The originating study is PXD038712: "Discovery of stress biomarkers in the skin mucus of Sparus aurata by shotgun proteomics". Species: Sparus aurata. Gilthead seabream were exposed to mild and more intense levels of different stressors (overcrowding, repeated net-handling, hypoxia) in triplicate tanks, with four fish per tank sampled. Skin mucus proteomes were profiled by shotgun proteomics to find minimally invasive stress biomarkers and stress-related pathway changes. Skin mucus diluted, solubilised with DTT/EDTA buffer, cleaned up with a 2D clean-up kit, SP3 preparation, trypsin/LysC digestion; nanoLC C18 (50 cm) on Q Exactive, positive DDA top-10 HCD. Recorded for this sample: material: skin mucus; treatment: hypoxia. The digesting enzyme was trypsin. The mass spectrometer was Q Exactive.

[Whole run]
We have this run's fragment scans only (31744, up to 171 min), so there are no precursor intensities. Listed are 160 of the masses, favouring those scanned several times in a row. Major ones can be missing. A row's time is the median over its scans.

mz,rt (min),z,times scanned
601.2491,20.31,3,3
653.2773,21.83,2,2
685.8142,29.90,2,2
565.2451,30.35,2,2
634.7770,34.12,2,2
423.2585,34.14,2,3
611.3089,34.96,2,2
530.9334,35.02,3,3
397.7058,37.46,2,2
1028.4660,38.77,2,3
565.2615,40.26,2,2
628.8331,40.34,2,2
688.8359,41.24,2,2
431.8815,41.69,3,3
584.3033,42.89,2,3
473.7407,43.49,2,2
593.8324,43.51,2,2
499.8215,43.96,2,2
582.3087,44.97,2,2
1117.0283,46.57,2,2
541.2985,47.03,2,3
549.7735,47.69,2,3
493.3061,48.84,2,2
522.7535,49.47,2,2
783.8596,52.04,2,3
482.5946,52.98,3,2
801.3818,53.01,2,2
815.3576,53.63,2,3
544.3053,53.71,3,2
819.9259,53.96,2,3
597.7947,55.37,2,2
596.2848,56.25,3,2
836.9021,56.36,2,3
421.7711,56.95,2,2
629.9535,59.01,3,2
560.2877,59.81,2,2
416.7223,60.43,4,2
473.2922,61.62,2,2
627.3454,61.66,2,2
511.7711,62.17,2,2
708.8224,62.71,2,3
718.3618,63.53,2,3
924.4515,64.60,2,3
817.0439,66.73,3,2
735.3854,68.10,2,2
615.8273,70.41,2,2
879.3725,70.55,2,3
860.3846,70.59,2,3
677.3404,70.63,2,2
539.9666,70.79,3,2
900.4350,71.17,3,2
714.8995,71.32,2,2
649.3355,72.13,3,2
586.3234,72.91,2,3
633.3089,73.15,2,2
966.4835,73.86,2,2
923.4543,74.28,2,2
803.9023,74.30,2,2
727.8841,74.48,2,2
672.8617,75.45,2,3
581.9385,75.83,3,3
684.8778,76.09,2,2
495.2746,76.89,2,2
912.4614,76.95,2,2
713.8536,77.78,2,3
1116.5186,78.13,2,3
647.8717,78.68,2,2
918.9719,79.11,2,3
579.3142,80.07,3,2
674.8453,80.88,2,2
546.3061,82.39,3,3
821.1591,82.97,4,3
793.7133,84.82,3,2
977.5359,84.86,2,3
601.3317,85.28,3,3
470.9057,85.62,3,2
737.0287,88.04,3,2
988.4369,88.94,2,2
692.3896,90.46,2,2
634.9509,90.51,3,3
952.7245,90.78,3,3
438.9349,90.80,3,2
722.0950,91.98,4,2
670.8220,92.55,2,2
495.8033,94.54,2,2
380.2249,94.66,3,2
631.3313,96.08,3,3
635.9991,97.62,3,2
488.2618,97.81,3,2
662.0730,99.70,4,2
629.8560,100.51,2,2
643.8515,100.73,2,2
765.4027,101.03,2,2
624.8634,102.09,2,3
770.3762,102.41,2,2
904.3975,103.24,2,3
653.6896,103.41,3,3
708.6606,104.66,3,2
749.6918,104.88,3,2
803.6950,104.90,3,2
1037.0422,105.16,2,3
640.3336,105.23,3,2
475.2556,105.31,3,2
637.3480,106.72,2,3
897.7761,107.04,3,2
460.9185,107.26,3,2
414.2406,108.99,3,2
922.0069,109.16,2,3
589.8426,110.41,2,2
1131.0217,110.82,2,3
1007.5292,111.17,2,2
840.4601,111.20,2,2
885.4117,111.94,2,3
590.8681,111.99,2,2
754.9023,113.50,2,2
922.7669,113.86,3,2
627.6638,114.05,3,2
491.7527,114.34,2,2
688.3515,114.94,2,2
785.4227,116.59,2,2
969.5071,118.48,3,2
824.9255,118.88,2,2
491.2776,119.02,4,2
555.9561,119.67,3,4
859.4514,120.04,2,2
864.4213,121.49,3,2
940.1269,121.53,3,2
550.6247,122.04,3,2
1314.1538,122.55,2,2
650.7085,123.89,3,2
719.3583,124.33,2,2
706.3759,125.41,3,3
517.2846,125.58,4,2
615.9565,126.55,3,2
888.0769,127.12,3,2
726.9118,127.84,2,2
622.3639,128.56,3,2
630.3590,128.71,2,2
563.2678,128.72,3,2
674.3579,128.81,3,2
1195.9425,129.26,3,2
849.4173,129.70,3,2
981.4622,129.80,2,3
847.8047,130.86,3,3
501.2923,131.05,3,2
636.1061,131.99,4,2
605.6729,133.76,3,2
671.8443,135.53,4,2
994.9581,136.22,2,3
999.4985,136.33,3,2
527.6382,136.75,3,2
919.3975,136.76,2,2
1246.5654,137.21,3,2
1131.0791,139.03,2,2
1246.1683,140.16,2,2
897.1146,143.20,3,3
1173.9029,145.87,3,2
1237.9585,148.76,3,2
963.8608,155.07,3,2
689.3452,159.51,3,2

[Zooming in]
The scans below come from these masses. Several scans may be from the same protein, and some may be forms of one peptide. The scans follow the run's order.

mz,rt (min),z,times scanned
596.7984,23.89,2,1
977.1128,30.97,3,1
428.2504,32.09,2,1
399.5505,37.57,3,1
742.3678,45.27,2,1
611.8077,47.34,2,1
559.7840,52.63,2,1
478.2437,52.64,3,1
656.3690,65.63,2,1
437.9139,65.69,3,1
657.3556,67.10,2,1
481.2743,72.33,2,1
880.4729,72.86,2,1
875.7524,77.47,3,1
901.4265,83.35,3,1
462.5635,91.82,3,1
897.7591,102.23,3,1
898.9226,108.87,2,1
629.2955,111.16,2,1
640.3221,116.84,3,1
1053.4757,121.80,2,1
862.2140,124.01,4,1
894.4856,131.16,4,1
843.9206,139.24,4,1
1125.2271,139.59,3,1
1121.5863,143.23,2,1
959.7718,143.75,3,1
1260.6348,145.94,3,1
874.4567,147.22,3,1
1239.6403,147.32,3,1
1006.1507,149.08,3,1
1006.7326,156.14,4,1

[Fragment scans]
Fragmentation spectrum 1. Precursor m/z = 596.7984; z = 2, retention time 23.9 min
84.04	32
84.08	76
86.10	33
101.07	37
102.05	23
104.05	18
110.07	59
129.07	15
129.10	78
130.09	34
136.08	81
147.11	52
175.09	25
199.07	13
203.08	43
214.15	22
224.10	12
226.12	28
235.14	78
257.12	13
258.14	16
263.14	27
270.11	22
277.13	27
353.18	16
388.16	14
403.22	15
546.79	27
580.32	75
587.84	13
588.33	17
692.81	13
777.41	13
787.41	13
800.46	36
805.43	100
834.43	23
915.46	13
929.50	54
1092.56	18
Peak assignments: 84.04 = Q-NH3 immonium, 101.07 = Q immonium, 104.05 = M immonium, 175.09 = a2, 203.08 = b2, 257.12 = internal AGQ, 388.16 = b4, 403.22 = y8 2+, 580.32 = y6, 805.43 = y8
Likeliest peptide: MAGQPQPGPPGR
Conf.: 90%
Other candidates: -

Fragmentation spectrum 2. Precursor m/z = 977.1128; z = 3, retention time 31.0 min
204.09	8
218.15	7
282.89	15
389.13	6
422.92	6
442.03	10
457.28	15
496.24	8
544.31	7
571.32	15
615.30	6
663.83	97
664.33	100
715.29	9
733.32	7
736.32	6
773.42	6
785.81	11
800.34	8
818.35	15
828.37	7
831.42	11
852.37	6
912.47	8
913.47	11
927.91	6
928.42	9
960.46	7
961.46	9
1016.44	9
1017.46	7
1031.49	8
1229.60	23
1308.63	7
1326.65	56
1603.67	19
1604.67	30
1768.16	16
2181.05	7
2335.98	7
Peak assignments: 218.15 = y2, 389.13 = internal GSED, 457.28 = y5, 496.24 = internal PPTAE, 544.31 = y6, 615.30 = y13 2+, 663.83 = y14 2+, 664.33 = y14 2+ isotope, 800.34 = b7-H2O, 818.35 = b7, 831.42 = y9, 960.46 = y10, 1016.44 = b9, 1031.49 = y11, 1229.60 = y13, 1308.63 = y14-H2O, 1326.65 = y14, 1603.67 = b15, 1604.67 = b15 isotope
Likeliest peptide: KQDTEESPTQGSEDAPPTAEGTESPAAAK
Conf.: 90%
Other candidates: -

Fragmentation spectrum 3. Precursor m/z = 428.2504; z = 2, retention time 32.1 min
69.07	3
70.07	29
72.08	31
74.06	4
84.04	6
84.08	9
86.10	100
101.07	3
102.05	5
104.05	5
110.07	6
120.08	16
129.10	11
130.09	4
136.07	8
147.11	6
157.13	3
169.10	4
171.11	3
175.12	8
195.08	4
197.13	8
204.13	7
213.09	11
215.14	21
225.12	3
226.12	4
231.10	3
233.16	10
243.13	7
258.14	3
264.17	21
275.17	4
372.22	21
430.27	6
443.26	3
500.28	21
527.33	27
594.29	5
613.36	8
Peak assignments: 70.07 = P immonium, 84.04 = E-H2O immonium, 84.08 = K-NH3 immonium, 86.10 = L/I immonium, 102.05 = a1, 129.10 = y1-H2O, 130.09 = y1-NH3, 147.11 = y1, 169.10 = internal AP, 171.11 = internal IG, 204.13 = y2, 215.14 = a2, 225.12 = b2-H2O, 226.12 = internal GAP, 243.13 = b2, 258.14 = y3-NH3, 275.17 = y3, 372.22 = y4, 443.26 = y5, 500.28 = y6, 613.36 = y7
Likeliest peptide: ELIGAPAGK
Conf.: 99%
Other candidates: -

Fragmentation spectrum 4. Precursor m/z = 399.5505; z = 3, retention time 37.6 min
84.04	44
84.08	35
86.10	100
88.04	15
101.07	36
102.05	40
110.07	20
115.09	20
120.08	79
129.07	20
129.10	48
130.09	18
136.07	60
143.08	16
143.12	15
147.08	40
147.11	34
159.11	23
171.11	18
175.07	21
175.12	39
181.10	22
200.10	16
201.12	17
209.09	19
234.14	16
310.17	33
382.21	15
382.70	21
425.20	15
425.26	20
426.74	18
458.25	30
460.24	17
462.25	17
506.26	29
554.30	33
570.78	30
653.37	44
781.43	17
Peak assignments: 84.04 = E-H2O immonium, 86.10 = L/I immonium, 101.07 = Q immonium, 102.05 = E immonium, 110.07 = H immonium, 147.08 = a2, 175.07 = b2, 175.12 = y1, 382.21 = y6-H2O 2+, 382.70 = y6-NH3 2+, 425.26 = y3, 426.74 = y7 2+, 462.25 = y8 2+, 554.30 = y4, 653.37 = y5, 781.43 = y6
Likeliest peptide: SSVAAQVEHLR
Conf.: 99%
Other candidates: -

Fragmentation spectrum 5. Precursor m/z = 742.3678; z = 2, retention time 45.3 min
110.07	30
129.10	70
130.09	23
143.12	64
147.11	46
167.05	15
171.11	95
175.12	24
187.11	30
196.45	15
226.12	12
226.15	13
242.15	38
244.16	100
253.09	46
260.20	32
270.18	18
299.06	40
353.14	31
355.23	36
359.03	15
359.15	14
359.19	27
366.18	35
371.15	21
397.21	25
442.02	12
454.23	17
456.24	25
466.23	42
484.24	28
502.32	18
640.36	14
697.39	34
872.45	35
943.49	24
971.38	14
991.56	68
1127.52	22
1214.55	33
Peak assignments: 129.10 = y1-H2O, 130.09 = y1-NH3, 143.12 = a2, 147.11 = y1, 171.11 = b2, 226.12 = internal GPA, 226.15 = y2-H2O, 244.16 = y2, 270.18 = b3, 359.15 = internal VSGD, 359.19 = y3, 397.21 = internal PAID, 640.36 = y6, 697.39 = y7, 1127.52 = y11, 1214.55 = y12
Likeliest peptide: AVVSGDEEGPAIDPK
Conf.: 99%
Other candidates: -

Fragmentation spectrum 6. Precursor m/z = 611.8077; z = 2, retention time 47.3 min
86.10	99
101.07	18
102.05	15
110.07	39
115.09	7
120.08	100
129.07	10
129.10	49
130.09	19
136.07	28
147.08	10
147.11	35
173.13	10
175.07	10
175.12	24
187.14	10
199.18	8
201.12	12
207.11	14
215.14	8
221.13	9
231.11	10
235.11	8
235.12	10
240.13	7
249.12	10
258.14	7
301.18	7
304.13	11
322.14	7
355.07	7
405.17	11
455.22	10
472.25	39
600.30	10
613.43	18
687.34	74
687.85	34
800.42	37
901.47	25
Peak assignments: 86.10 = L/I immonium, 101.07 = Q immonium, 102.05 = E immonium, 120.08 = F immonium, 147.08 = a2, 173.13 = internal LS-CO, 175.07 = b2, 175.12 = y1, 187.14 = internal TL-CO, 201.12 = internal LS, 207.11 = internal SF-CO, 215.14 = internal TL, 221.13 = internal FT-CO, 231.11 = internal FT-H2O, 235.11 = internal SF, 249.12 = internal FT, 304.13 = b3-H2O, 322.14 = b3, 405.17 = b4-H2O, 455.22 = y4-NH3, 472.25 = y4, 600.30 = y5, 687.34 = y6, 800.42 = y7, 901.47 = y8
Likeliest peptide: SSFTLSQPAER
Conf.: 99%
Other candidates: -

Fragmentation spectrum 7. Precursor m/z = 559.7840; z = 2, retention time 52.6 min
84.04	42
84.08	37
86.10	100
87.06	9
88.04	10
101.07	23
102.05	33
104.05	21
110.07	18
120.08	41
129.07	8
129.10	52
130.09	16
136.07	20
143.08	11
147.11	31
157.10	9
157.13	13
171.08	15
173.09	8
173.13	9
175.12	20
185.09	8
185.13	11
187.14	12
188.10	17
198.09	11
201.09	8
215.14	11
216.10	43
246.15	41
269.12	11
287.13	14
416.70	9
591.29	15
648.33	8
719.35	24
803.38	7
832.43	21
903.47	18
Peak assignments: 84.04 = Q-NH3 immonium, 86.10 = L/I immonium, 87.06 = a1, 88.04 = D immonium, 101.07 = Q immonium, 104.05 = M immonium, 157.13 = internal AL-CO, 173.09 = internal TA, 175.12 = y1, 185.13 = internal AL, 188.10 = a2, 198.09 = b2-H2O, 216.10 = b2, 246.15 = y2, 269.12 = b3-H2O, 287.13 = b3, 591.29 = y5, 719.35 = y6, 832.43 = y7, 903.47 = y8
Likeliest peptide: NTALQMVDAR
Conf.: 99%
Other candidates: -

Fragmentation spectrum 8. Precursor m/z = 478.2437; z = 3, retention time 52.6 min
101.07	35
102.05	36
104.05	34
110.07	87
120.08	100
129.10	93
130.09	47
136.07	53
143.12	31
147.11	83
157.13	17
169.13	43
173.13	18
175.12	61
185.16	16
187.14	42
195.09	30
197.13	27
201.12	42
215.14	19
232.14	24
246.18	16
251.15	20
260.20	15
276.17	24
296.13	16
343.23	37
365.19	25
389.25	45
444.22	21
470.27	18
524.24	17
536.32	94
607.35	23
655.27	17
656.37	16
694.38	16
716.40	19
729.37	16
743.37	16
Peak assignments: 110.07 = H immonium, 120.08 = F immonium, 175.12 = y1, 195.09 = b2, 276.17 = y2, 296.13 = b3, 389.25 = y3, 524.24 = b5, 536.32 = y4, 607.35 = y5, 694.38 = y6
Likeliest peptide: GHTLDTNSAFLTR
Conf.: 99%
Other candidates: -

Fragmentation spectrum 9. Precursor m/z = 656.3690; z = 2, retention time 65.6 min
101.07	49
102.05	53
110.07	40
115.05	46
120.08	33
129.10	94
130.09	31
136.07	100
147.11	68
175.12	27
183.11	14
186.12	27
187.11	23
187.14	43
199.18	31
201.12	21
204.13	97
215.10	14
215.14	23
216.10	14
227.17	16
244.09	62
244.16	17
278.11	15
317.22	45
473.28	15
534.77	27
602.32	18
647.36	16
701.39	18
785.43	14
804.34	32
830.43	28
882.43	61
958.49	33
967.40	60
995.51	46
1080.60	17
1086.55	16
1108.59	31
Peak assignments: 102.05 = a1, 129.10 = y1-H2O, 130.09 = y1-NH3, 147.11 = y1, 186.12 = y2-H2O, 187.11 = y2-NH3, 204.13 = y2, 317.22 = y3, 647.36 = prec-H2O 2+, 785.43 = y7, 882.43 = b8, 995.51 = b9, 1080.60 = a10, 1108.59 = b10
Likeliest peptide: EAGRIPEEILGK
Conf.: 90%
Other candidates: -

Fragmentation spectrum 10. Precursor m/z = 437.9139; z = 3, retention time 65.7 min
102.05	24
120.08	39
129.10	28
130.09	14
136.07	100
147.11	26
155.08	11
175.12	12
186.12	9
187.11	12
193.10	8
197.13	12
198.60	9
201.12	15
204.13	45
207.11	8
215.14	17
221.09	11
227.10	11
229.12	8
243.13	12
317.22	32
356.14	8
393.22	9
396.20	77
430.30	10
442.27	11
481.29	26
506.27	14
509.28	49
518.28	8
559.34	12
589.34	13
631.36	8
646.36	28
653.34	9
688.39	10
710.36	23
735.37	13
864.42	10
Same neutral mass as scan 9, at another charge and at about the same time. The peaks in common include that scan's y1, y2 and y3.
Peak assignments: 102.05 = a1, 129.10 = y1-H2O, 130.09 = y1-NH3, 147.11 = y1, 186.12 = y2-H2O, 187.11 = y2-NH3, 198.60 = b4-H2O 2+, 204.13 = y2, 215.14 = internal EI-CO, 227.10 = internal PE, 243.13 = internal EI, 317.22 = y3, 356.14 = internal PEE, 393.22 = y7 2+, 396.20 = b4-H2O, 430.30 = y4, 509.28 = b5-H2O, 559.34 = y5, 688.39 = y6, 735.37 = b7-H2O, 864.42 = b8-H2O
Likeliest peptide: EAGRIPEEILGK
Conf.: 99%
Other candidates: -

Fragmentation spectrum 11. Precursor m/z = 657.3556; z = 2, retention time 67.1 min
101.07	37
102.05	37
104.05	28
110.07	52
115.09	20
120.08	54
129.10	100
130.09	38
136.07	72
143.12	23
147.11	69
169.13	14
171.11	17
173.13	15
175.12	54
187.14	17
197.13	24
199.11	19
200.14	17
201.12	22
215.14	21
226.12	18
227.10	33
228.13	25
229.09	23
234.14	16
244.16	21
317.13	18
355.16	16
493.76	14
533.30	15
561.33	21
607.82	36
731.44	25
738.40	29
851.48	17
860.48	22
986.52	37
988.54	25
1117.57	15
Peak assignments: 101.07 = Q immonium, 102.05 = E immonium, 169.13 = a2, 175.12 = y1, 197.13 = b2, 561.33 = y5, 607.82 = y11 2+, 731.44 = y7, 860.48 = y8, 988.54 = y9, 1117.57 = y10
Likeliest peptide: VPEQEAVSSVLR
Conf.: 99%
Other candidates: -

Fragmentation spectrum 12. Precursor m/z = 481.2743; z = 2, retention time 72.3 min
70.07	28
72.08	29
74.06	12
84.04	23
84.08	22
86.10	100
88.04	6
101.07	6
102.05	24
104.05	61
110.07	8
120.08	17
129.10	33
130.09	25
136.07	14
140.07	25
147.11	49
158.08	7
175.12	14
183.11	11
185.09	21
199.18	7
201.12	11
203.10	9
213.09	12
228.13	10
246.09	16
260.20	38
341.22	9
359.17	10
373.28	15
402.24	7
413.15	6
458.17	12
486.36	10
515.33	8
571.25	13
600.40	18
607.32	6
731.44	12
Peak assignments: 74.06 = T immonium, 84.04 = E-H2O immonium, 84.08 = K-NH3 immonium, 86.10 = L/I immonium, 102.05 = a1, 104.05 = M immonium, 129.10 = y1-H2O, 130.09 = y1-NH3, 147.11 = y1, 203.10 = a2, 213.09 = b2-H2O, 228.13 = internal NL, 246.09 = internal MN, 260.20 = y2, 341.22 = internal NLI, 359.17 = internal MNL, 373.28 = y3, 458.17 = b4-H2O, 486.36 = y4, 571.25 = b5-H2O, 600.40 = y5, 731.44 = y6
Likeliest peptide: ETMNLILK
Conf.: 99%
Other candidates: -

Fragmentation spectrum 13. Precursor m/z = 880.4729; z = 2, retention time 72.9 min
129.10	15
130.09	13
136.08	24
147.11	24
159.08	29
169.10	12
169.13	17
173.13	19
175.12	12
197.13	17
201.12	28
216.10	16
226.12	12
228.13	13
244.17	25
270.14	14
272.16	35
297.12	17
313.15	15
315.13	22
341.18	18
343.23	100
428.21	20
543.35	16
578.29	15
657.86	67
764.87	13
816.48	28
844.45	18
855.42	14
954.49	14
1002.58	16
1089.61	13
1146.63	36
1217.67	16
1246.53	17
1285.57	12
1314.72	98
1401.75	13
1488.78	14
Peak assignments: 129.10 = y1-H2O, 130.09 = y1-NH3, 147.11 = y1, 159.08 = b2, 169.10 = internal PA, 169.13 = internal VP-CO, 173.13 = internal LS-CO, 197.13 = internal VP, 201.12 = internal LS, 216.10 = internal AGS, 226.12 = internal PAG, 244.17 = a3, 272.16 = b3, 313.15 = internal SPAG, 341.18 = b4-H2O, 343.23 = y3, 428.21 = b5-H2O, 543.35 = y5, 657.86 = y14 2+, 816.48 = y8, 1002.58 = y10, 1089.61 = y11, 1146.63 = y12, 1217.67 = y13, 1314.72 = y14, 1401.75 = y15, 1488.78 = y16
Likeliest peptide: SALSSPAGSSVSSVTVPVK
Conf.: 99%
Other candidates: -

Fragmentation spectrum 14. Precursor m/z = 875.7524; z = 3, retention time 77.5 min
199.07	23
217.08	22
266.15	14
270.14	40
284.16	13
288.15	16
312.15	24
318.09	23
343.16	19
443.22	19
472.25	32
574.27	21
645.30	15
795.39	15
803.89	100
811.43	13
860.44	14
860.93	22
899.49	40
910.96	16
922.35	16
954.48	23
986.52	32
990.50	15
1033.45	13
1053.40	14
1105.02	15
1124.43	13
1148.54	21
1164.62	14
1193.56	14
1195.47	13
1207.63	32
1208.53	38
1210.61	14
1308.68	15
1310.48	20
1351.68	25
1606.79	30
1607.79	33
Peak assignments: 199.07 = b2-H2O, 217.08 = b2, 270.14 = internal SIS-H2O, 288.15 = internal SIS, 312.15 = b3-H2O, 318.09 = internal SDD, 795.39 = y15-NH3 2+, 803.89 = y15 2+, 860.44 = y16 2+, 860.93 = y16 2+ isotope, 899.49 = y8, 910.96 = y17 2+, 954.48 = y18 2+, 986.52 = y9, 1105.02 = y21 2+, 1148.54 = y22 2+, 1210.61 = y11, 1606.79 = y15, 1607.79 = y15 isotope
Likeliest peptide: ESISDDASTLPNGQSHSPELNGLTR
Conf.: 90%
Other candidates: -

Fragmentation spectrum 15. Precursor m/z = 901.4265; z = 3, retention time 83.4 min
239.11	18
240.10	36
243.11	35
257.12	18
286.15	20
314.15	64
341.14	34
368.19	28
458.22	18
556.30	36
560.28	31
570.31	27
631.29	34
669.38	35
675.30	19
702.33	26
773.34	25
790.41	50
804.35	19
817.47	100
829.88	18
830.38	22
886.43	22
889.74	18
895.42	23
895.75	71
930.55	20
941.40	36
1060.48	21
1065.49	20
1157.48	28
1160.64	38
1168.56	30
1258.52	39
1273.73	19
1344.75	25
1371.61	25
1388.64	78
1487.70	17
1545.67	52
Peak assignments: 239.11 = b2-H2O, 240.10 = b2-NH3, 257.12 = b2, 286.15 = y2-NH3, 341.14 = b3-NH3, 560.28 = y4, 675.30 = y5, 773.34 = y13 2+, 804.35 = y6, 829.88 = y14 2+, 830.38 = y14 2+ isotope, 886.43 = y15 2+, 895.42 = prec-H2O 3+, 895.75 = prec-NH3 3+, 941.40 = y7, 1065.49 = y18 2+, 1157.48 = y9, 1258.52 = y10, 1371.61 = y11, 1545.67 = y13
Likeliest peptide: QQTSQETQLISSLTSEHEDQEQR
Conf.: 90%
Other candidates: -
Probably mixed in: GANAVGYTNYPDNAVFK, 2+, precursor 900.93. Ions: 243.11 = b3, 314.15 = b4, 790.41 = y7, 1168.56 = y10, 1388.64 = y12

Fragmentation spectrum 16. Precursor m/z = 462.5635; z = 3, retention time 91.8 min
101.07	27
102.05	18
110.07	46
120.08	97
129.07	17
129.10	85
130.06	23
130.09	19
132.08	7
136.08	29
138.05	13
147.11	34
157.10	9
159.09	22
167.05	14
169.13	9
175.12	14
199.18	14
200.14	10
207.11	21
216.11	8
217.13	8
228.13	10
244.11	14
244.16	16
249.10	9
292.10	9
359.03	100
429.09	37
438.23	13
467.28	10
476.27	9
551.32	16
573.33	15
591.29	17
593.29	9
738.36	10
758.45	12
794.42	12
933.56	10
Peak assignments: 102.05 = E immonium, 120.08 = F immonium, 129.10 = y1-H2O, 130.09 = y1-NH3, 147.11 = y1, 159.09 = W immonium, 476.27 = y4, 591.29 = y5, 738.36 = y6
Likeliest peptide: KFGWEFDETVK
Conf.: 90%
Other candidates: -

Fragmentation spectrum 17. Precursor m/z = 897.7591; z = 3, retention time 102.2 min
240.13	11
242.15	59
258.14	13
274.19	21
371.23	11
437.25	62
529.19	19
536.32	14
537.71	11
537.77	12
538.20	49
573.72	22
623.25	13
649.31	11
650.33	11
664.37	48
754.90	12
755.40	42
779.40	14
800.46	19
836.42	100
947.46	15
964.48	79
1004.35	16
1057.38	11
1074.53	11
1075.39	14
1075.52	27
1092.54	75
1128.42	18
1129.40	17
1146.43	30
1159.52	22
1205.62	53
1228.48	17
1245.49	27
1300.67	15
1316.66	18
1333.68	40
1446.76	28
Peak assignments: 242.15 = internal LQ, 274.19 = y2, 437.25 = y3, 529.19 = b6-NH3, 536.32 = y4, 537.77 = y9-H2O 2+, 664.37 = y5, 779.40 = y6, 836.42 = y7, 947.46 = y8-NH3, 964.48 = y8, 1004.35 = b11, 1057.38 = b12-H2O, 1074.53 = y9-H2O, 1075.39 = b12, 1075.52 = y9-NH3, 1092.54 = y9, 1128.42 = b13-H2O, 1129.40 = b13-NH3, 1146.43 = b13, 1205.62 = y10, 1245.49 = b14, 1316.66 = y11-NH3, 1333.68 = y11, 1446.76 = y12
Likeliest peptide: TGSDNADN[Deamidated]GGNAAVLQLQQGDQVYVR
Conf.: 65%
Other candidates: TGSDN[Deamidated]ADNGGNAAVLQLQQGDQVYVR (15%); TGSDNADNGGN[Deamidated]AAVLQLQQGDQVYVR (10%)

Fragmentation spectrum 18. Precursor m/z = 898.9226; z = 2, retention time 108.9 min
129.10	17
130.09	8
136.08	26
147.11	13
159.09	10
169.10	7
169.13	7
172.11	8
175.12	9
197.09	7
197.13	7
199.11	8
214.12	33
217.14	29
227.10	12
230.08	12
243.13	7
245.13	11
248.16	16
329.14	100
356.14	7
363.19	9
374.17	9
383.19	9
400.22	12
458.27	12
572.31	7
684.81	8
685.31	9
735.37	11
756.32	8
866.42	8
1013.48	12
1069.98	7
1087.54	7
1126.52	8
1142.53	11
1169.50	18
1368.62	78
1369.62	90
Peak assignments: 136.08 = Y immonium, 169.13 = internal VP-CO, 175.12 = y1, 197.09 = b2-NH3, 197.13 = internal VP, 199.11 = internal PE-CO, 214.12 = b2, 227.10 = internal PE, 230.08 = internal ND, 329.14 = b3, 356.14 = internal PEE, 458.27 = y4, 572.31 = y5, 684.81 = y11 2+, 685.31 = y11 2+ isotope, 735.37 = y6, 866.42 = y7, 1013.48 = y8, 1142.53 = y9, 1368.62 = y11, 1369.62 = y11 isotope
Likeliest peptide: VNDVPEEFMYNPVSR at M+1
Conf.: 99%
Other candidates: -

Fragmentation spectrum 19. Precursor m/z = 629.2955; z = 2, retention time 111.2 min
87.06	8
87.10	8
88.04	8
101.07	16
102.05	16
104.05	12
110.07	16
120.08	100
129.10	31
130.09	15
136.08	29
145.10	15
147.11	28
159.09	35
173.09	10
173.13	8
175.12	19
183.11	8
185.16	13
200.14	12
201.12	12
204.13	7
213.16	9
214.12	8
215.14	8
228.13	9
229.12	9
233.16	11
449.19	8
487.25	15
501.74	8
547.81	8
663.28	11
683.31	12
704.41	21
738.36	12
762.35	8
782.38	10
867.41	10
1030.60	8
Peak assignments: 88.04 = D immonium, 102.05 = E immonium, 120.08 = F immonium, 129.10 = y1-H2O, 130.09 = y1-NH3, 147.11 = y1, 159.09 = W immonium, 738.36 = y6, 867.41 = y7
Likeliest peptide: FGWEFDETVK
Conf.: 90%
Other candidates: -

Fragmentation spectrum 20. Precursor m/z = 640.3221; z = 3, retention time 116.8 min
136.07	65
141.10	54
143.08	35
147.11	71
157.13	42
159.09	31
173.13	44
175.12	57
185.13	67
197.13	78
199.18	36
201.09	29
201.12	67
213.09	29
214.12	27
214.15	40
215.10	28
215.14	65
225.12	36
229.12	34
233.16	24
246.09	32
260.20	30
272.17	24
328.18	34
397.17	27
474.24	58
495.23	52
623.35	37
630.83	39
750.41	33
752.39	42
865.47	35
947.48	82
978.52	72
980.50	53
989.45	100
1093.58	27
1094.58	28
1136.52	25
Peak assignments: 136.07 = Y immonium, 143.08 = b2, 175.12 = y1, 214.12 = b3, 328.18 = internal IDV, 495.23 = y8 2+, 989.45 = y8, 1136.52 = y9
Likeliest peptide: AAAEIDVLFPGYTHMQR
Conf.: 90%
Other candidates: -

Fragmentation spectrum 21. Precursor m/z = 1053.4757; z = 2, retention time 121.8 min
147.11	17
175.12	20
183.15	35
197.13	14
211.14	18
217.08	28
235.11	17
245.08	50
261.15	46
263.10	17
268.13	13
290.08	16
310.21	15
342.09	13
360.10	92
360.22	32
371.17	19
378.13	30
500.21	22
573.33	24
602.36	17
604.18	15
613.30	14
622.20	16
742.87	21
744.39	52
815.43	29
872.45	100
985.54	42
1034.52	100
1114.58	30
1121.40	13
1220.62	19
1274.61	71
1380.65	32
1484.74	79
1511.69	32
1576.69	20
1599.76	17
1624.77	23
Peak assignments: 147.11 = y1, 183.15 = internal PI-CO, 211.14 = internal PI, 217.08 = a2, 235.11 = internal DF-CO, 245.08 = b2, 261.15 = y2, 263.10 = internal DF, 290.08 = internal C[Carbamidomethyl]E, 342.09 = b3-H2O, 360.10 = b3, 360.22 = y3, 371.17 = internal PIC[Carbamidomethyl], 378.13 = internal DFD, 500.21 = internal PIC[Carbamidomethyl]E, 573.33 = y6, 604.18 = b5-H2O, 613.30 = internal PIC[Carbamidomethyl]EL, 622.20 = b5, 742.87 = y15 2+, 744.39 = y8, 815.43 = y9, 872.45 = y10, 985.54 = y11, 1114.58 = y12, 1121.40 = b9, 1274.61 = y13, 1484.74 = y15, 1599.76 = y16
Likeliest peptide: DEDFDPIC[Carbamidomethyl]ELGAGNGGVVNK
Conf.: 99%
Other candidates: -

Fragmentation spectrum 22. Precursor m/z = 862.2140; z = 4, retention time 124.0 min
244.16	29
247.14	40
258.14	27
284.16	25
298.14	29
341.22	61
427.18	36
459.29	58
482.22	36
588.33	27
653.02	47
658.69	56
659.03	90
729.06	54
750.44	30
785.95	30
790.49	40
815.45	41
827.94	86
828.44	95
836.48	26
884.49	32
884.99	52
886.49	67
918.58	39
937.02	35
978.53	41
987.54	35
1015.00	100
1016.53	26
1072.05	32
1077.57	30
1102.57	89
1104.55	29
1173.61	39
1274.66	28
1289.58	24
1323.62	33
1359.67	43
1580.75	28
Peak assignments: 258.14 = y2-NH3, 341.22 = internal LNI, 459.29 = y4, 588.33 = y5, 658.69 = b19 3+, 659.03 = b19 3+ isotope, 750.44 = b14 2+, 785.95 = b15 2+, 790.49 = b7, 815.45 = y7, 836.48 = b16 2+, 886.49 = y8, 918.58 = b8, 937.02 = b18 2+, 978.53 = b19-H2O 2+, 987.54 = b19 2+, 1102.57 = y10, 1173.61 = y11, 1359.67 = y13
Likeliest peptide: RPVPLNIKPIGEGQATSNTIDAASEANLEALQK
Conf.: 90%
Other candidates: -

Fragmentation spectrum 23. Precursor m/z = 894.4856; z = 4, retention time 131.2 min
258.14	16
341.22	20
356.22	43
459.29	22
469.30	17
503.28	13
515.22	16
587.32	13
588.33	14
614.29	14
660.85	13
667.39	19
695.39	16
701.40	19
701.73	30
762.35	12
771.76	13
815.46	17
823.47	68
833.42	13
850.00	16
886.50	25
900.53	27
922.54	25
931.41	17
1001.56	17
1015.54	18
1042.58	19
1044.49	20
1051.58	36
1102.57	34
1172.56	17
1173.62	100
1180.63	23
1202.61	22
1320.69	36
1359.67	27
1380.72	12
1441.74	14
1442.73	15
Peak assignments: 258.14 = y2-NH3, 341.22 = internal LNI, 459.29 = y4, 587.32 = y11 2+, 588.33 = y5, 701.40 = b20 3+, 815.46 = y7, 850.00 = b16 2+, 886.50 = y8, 900.53 = b17 2+, 1015.54 = y9, 1042.58 = b20-H2O 2+, 1051.58 = b20 2+, 1102.57 = y10, 1173.62 = y11, 1359.67 = y13
Likeliest peptide: KRPVPLNIKPIGEGQATSNTIDAASEANLEALQK at M+1
Conf.: 75%
Other candidates: KRPVPLNIKPIGEGQATSN[Deamidated]TIDAASEANLEALQK (15%)

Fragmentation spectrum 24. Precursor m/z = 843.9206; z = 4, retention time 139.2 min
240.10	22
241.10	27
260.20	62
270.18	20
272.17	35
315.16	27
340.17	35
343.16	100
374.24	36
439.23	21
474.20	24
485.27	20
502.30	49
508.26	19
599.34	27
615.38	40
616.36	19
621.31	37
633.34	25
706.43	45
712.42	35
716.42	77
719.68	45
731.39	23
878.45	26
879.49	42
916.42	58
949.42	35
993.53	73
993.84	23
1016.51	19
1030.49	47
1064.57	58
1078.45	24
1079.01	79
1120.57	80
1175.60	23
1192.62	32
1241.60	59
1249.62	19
Peak assignments: 260.20 = y2, 485.27 = y4-H2O, 508.26 = y8 2+, 599.34 = b5, 616.36 = y5, 621.31 = y10 2+, 712.42 = b6, 719.68 = y18 3+, 731.39 = y6, 878.45 = y7, 1030.49 = y17 2+, 1079.01 = y18 2+, 1241.60 = y10
Likeliest peptide: LKDELISTTNTPPMYLQADPEHFDLQDLK
Conf.: 90%
Other candidates: -
Probably mixed in: DNLMQQSFNMEQANYTIQNLK, 3+, precursor 844.06. Ions: 343.16 = b3, 374.24 = y3, 474.20 = b4, 502.30 = y4, 615.38 = y5, 716.42 = y6, 879.49 = y7, 993.53 = y8, 1064.57 = y9, 1078.45 = b9, 1192.62 = y10

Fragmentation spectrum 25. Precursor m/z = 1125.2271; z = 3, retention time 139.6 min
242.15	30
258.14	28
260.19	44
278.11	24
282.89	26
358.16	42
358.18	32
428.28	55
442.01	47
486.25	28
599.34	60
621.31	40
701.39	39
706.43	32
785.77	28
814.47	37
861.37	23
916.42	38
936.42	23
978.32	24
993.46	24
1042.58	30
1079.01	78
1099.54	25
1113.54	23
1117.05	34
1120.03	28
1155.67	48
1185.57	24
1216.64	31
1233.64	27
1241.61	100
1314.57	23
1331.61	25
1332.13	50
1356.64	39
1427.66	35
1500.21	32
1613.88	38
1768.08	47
Peak assignments: 260.19 = y2, 358.16 = internal DEL, 486.25 = b4, 599.34 = b5, 621.31 = y10 2+, 1079.01 = y18 2+, 1216.64 = b11, 1241.61 = y10, 1356.64 = y11, 1427.66 = y12, 1500.21 = y26-NH3 2+
Likeliest peptide: LKDELISTTNTPPMYLQADPEHFDLQDLK at M+1
Conf.: 80%
Other candidates: LKDELISTTN[Deamidated]TPPMYLQADPEHFDLQDLK (10%)

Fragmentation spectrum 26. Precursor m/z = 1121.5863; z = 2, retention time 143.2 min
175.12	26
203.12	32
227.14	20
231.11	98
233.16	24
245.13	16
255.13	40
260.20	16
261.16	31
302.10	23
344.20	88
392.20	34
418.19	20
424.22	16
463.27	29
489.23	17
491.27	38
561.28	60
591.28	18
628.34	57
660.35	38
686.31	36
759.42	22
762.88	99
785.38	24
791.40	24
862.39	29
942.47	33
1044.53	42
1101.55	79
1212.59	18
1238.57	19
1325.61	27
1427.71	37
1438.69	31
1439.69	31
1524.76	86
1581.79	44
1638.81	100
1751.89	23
Peak assignments: 203.12 = a2, 231.11 = b2, 233.16 = internal LF-CO, 245.13 = internal ML, 260.20 = y2, 261.16 = internal LF, 302.10 = internal GDE, 344.20 = b3, 392.20 = internal MLF, 424.22 = internal PPTQ, 463.27 = a4, 491.27 = b4, 561.28 = y5, 660.35 = y6, 759.42 = y7, 762.88 = y15 2+, 791.40 = y16 2+, 1044.53 = y10, 1101.55 = y11, 1212.59 = y12-NH3, 1427.71 = y14, 1524.76 = y15, 1581.79 = y16, 1638.81 = y17, 1751.89 = y18
Likeliest peptide: VMLFIGGPPTQGPGMVVGDELK
Conf.: 99%
Other candidates: -

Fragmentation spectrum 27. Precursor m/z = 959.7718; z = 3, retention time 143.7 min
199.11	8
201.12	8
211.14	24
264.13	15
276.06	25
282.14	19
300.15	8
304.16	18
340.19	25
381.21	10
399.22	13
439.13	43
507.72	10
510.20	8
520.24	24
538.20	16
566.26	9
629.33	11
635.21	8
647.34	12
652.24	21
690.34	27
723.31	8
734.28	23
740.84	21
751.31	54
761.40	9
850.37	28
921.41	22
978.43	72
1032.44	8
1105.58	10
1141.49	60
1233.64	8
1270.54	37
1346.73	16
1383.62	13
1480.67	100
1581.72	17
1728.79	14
Peak assignments: 199.11 = internal PT, 201.12 = internal TV, 211.14 = internal PL, 276.06 = b2, 282.14 = internal PTT-H2O, 300.15 = internal PTT, 304.16 = y2, 340.19 = internal PLE, 399.22 = internal VPTT, 439.13 = b3, 510.20 = a4, 520.24 = y4, 538.20 = b4, 635.21 = b5-NH3, 647.34 = internal PTTVFT, 652.24 = b5, 690.34 = y6, 723.31 = a6, 734.28 = b6-NH3, 740.84 = y13 2+, 751.31 = b6, 850.37 = y7, 921.41 = y8, 978.43 = y9, 1032.44 = b9-H2O, 1141.49 = y10, 1270.54 = y11, 1383.62 = y12, 1480.67 = y13, 1581.72 = y14, 1728.79 = y15
Likeliest peptide: C[Carbamidomethyl]DYVNVPTTVFTPLEYGAC[Carbamidomethyl]GLSEER
Conf.: 99%
Other candidates: -

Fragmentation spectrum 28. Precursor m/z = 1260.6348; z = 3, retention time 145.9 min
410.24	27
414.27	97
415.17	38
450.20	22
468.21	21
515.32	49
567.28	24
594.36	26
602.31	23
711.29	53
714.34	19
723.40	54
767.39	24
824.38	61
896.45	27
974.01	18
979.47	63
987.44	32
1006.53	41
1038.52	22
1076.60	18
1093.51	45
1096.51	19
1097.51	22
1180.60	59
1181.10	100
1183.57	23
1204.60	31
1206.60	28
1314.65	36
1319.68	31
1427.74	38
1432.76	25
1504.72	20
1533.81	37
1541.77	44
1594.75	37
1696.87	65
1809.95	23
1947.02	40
Peak assignments: 410.24 = b4, 414.27 = y4, 515.32 = y5, 594.36 = b6, 723.40 = b7, 979.47 = y19-H2O 2+, 1006.53 = b9, 1204.60 = y12, 1314.65 = y13-H2O
Likeliest peptide: PLAQIAEPWPTMELVQLETENGQSTTEDGVTPAVK
Conf.: 60%
Other candidates: -

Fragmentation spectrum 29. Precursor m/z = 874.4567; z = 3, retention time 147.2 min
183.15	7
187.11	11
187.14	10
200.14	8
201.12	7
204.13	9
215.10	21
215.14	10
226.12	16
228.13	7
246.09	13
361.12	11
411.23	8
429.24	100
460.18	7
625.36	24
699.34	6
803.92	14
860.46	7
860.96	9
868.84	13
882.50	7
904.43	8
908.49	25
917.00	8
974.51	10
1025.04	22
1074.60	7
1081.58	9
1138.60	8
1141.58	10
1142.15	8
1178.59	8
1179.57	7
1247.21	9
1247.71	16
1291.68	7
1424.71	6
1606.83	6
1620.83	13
Peak assignments: 187.11 = a2, 187.14 = internal LT-CO, 200.14 = internal NL-CO, 204.13 = y2, 215.10 = b2, 215.14 = internal LT, 226.12 = internal PQ, 228.13 = internal NL, 246.09 = internal MN, 361.12 = internal DMN, 411.23 = y4-H2O, 429.24 = y4, 460.18 = b4, 625.36 = y6, 803.92 = y14 2+, 860.46 = y15 2+, 860.96 = y15 2+ isotope, 908.49 = y8, 917.00 = y16 2+, 974.51 = y17 2+, 1025.04 = y18 2+, 1081.58 = y19 2+, 1138.60 = y20 2+, 1424.71 = b13-H2O, 1606.83 = y14
Likeliest peptide: VDMNLTDLLGELQRDPWPVPQGK
Conf.: 90%
Other candidates: -

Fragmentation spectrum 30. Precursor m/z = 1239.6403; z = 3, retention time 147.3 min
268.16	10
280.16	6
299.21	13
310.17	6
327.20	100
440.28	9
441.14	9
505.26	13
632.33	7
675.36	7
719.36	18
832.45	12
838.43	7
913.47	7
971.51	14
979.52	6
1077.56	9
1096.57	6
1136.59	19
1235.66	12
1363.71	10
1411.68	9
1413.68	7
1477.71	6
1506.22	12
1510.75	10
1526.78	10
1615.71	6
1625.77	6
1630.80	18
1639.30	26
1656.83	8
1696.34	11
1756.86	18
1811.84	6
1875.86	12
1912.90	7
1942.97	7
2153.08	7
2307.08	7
Peak assignments: 268.16 = internal LPG, 299.21 = a3, 310.17 = b3-NH3, 327.20 = b3, 440.28 = b4, 632.33 = y6, 719.36 = y7, 832.45 = y8, 979.52 = y9, 1411.68 = y13, 1510.75 = y14, 1625.77 = y15, 1630.80 = y32-NH3 2+, 1639.30 = y32 2+, 1811.84 = y17, 1912.90 = y18, 2307.08 = y22
Likeliest peptide: NLVLPGIGAFTIVDGHTVTGEDVGNNFFLSNNSIGK
Conf.: 90%
Other candidates: -

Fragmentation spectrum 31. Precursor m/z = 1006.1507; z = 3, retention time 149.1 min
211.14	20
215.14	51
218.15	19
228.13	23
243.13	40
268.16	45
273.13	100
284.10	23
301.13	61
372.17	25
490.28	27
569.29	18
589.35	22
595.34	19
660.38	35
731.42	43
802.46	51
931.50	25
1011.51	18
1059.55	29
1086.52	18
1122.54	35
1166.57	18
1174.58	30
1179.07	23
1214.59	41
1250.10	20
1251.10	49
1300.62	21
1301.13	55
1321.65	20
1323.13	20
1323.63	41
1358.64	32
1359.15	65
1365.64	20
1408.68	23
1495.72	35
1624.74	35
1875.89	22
Peak assignments: 215.14 = internal IE-CO, 243.13 = internal IE, 273.13 = a2, 284.10 = b2-NH3, 301.13 = b2, 372.17 = b3, 490.28 = y4, 589.35 = y5, 660.38 = y6, 731.42 = y7, 802.46 = y8, 931.50 = y9, 1059.55 = y10, 1122.54 = y20 2+, 1174.58 = y11, 1321.65 = y12, 1323.13 = y24 2+, 1323.63 = y24 2+ isotope, 1358.64 = y25 2+, 1408.68 = y13, 1495.72 = y14, 1624.74 = y15
Likeliest peptide: NWADAQSQIQHIESSFDQEAAAVLMAR
Conf.: 90%
Other candidates: -

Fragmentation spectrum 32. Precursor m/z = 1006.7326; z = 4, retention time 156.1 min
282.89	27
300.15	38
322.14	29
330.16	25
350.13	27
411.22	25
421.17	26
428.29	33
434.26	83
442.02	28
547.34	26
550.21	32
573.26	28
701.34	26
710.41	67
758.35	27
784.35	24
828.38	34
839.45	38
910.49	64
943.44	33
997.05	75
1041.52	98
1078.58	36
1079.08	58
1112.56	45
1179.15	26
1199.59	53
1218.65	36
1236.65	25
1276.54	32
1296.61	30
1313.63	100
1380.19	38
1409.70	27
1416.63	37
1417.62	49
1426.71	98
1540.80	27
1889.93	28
Peak assignments: -
Likeliest peptide: no reliable match

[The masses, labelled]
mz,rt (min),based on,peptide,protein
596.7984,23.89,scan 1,MAGQPQPGPPGR,SEC24A
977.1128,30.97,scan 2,KQDTEESPTQGSEDAPPTAEGTESPAAAK,TXLNA
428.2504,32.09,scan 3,ELIGAPAGK,ASL
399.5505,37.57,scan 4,SSVAAQVEHLR,ASL
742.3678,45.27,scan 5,AVVSGDEEGPAIDPK,ARHGEF26
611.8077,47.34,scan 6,SSFTLSQPAER,ARHGEF26
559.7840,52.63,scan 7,NTALQMVDAR,FLAD1
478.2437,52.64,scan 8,GHTLDTNSAFLTR,FLAD1
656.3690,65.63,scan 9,EAGRIPEEILGK,MAP2K2
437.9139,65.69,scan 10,EAGRIPEEILGK,MAP2K2
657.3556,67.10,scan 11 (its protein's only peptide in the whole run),VPEQEAVSSVLR,VPS39 (rests on one peptide)
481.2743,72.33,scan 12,ETMNLILK,RPS6KA1
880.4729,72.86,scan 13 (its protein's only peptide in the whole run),SALSSPAGSSVSSVTVPVK,SYTL4 (rests on one peptide)
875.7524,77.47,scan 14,ESISDDASTLPNGQSHSPELNGLTR,TXLNA
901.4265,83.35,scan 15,QQTSQETQLISSLTSEHEDQEQR,EPS15
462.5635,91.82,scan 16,KFGWEFDETVK,TXNRD3
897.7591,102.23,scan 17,TGSDNADN[Deamidated]GGNAAVLQLQQGDQVYVR (site uncertain),Complement C1q-like protein 4 (A0A671VX03)
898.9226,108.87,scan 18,VNDVPEEFMYNPVSR at M+1,SEC24A
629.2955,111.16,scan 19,FGWEFDETVK,TXNRD3
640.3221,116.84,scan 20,AAAEIDVLFPGYTHMQR,ASL
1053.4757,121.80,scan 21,DEDFDPIC[Carbamidomethyl]ELGAGNGGVVNK,MAP2K2
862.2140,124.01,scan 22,RPVPLNIKPIGEGQATSNTIDAASEANLEALQK,MAP2K2
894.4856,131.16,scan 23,KRPVPLNIKPIGEGQATSNTIDAASEANLEALQK at M+1 (uncertain),MAP2K2
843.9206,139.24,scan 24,LKDELISTTNTPPMYLQADPEHFDLQDLK,METTL14
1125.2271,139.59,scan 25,LKDELISTTNTPPMYLQADPEHFDLQDLK at M+1 (uncertain),METTL14
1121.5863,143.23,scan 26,VMLFIGGPPTQGPGMVVGDELK,SEC23B
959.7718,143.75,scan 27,C[Carbamidomethyl]DYVNVPTTVFTPLEYGAC[Carbamidomethyl]GLSEER,TXNRD3
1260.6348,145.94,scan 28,PLAQIAEPWPTMELVQLETENGQSTTEDGVTPAVK (uncertain),"RPS6KA1, if the peptide is right"
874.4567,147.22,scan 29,VDMNLTDLLGELQRDPWPVPQGK,SEC23B
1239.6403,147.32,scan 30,NLVLPGIGAFTIVDGHTVTGEDVGNNFFLSNNSIGK,NAE1
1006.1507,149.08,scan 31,NWADAQSQIQHIESSFDQEAAAVLMAR,SEC23B
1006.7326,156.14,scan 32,unlabelled,-

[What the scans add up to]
- Scans 1 and 18: 2 peptides of SEC24 homolog A, COPII coat complex component (SEC24A, A0A671Y534). These scans cover residues 303-314 and 496-510 of its 1132 residues.
- Scans 2 and 14: 2 peptides of Taxilin alpha (TXLNA, A0A671TEY3). These scans cover residues 3-31 and 90-114 of its 540 residues.
- Scans 3, 4 and 20: 3 peptides of Argininosuccinate lyase (ASL, A0A671W5Y1). These scans cover residues 163-171, 212-228 and 511-521 of its 529 residues.
- Scans 5 and 6: 2 peptides of Rho guanine nucleotide exchange factor 26 (ARHGEF26, A0A671V6R6). These scans cover residues 58-68 and 396-410 of its 995 residues.
- Scans 7 and 8: 2 peptides of FAD synthase (FLAD1, A0A671W929). These scans cover residues 97-109 and 533-542 of its 564 residues.
- Scans 9, 10, 21, 22 and 23: 4 peptides of Dual specificity mitogen-activated protein kinase kinase 2 (MAP2K2, A0A671WQD6). These scans cover residues 5-38, 68-87 and 160-171 of its 406 residues.
- Scans 16, 19 and 27: 3 peptides of thioredoxin-disulfide reductase (NADPH) (TXNRD3, A0A671UZH0). These scans cover residues 201-211 and 481-505 of its 608 residues.
- Scans 26, 29 and 31: 3 peptides of Protein transport protein SEC23 (SEC23B, A0A671TXD4). These scans cover residues 241-263, 291-312 and 507-533 of its 770 residues.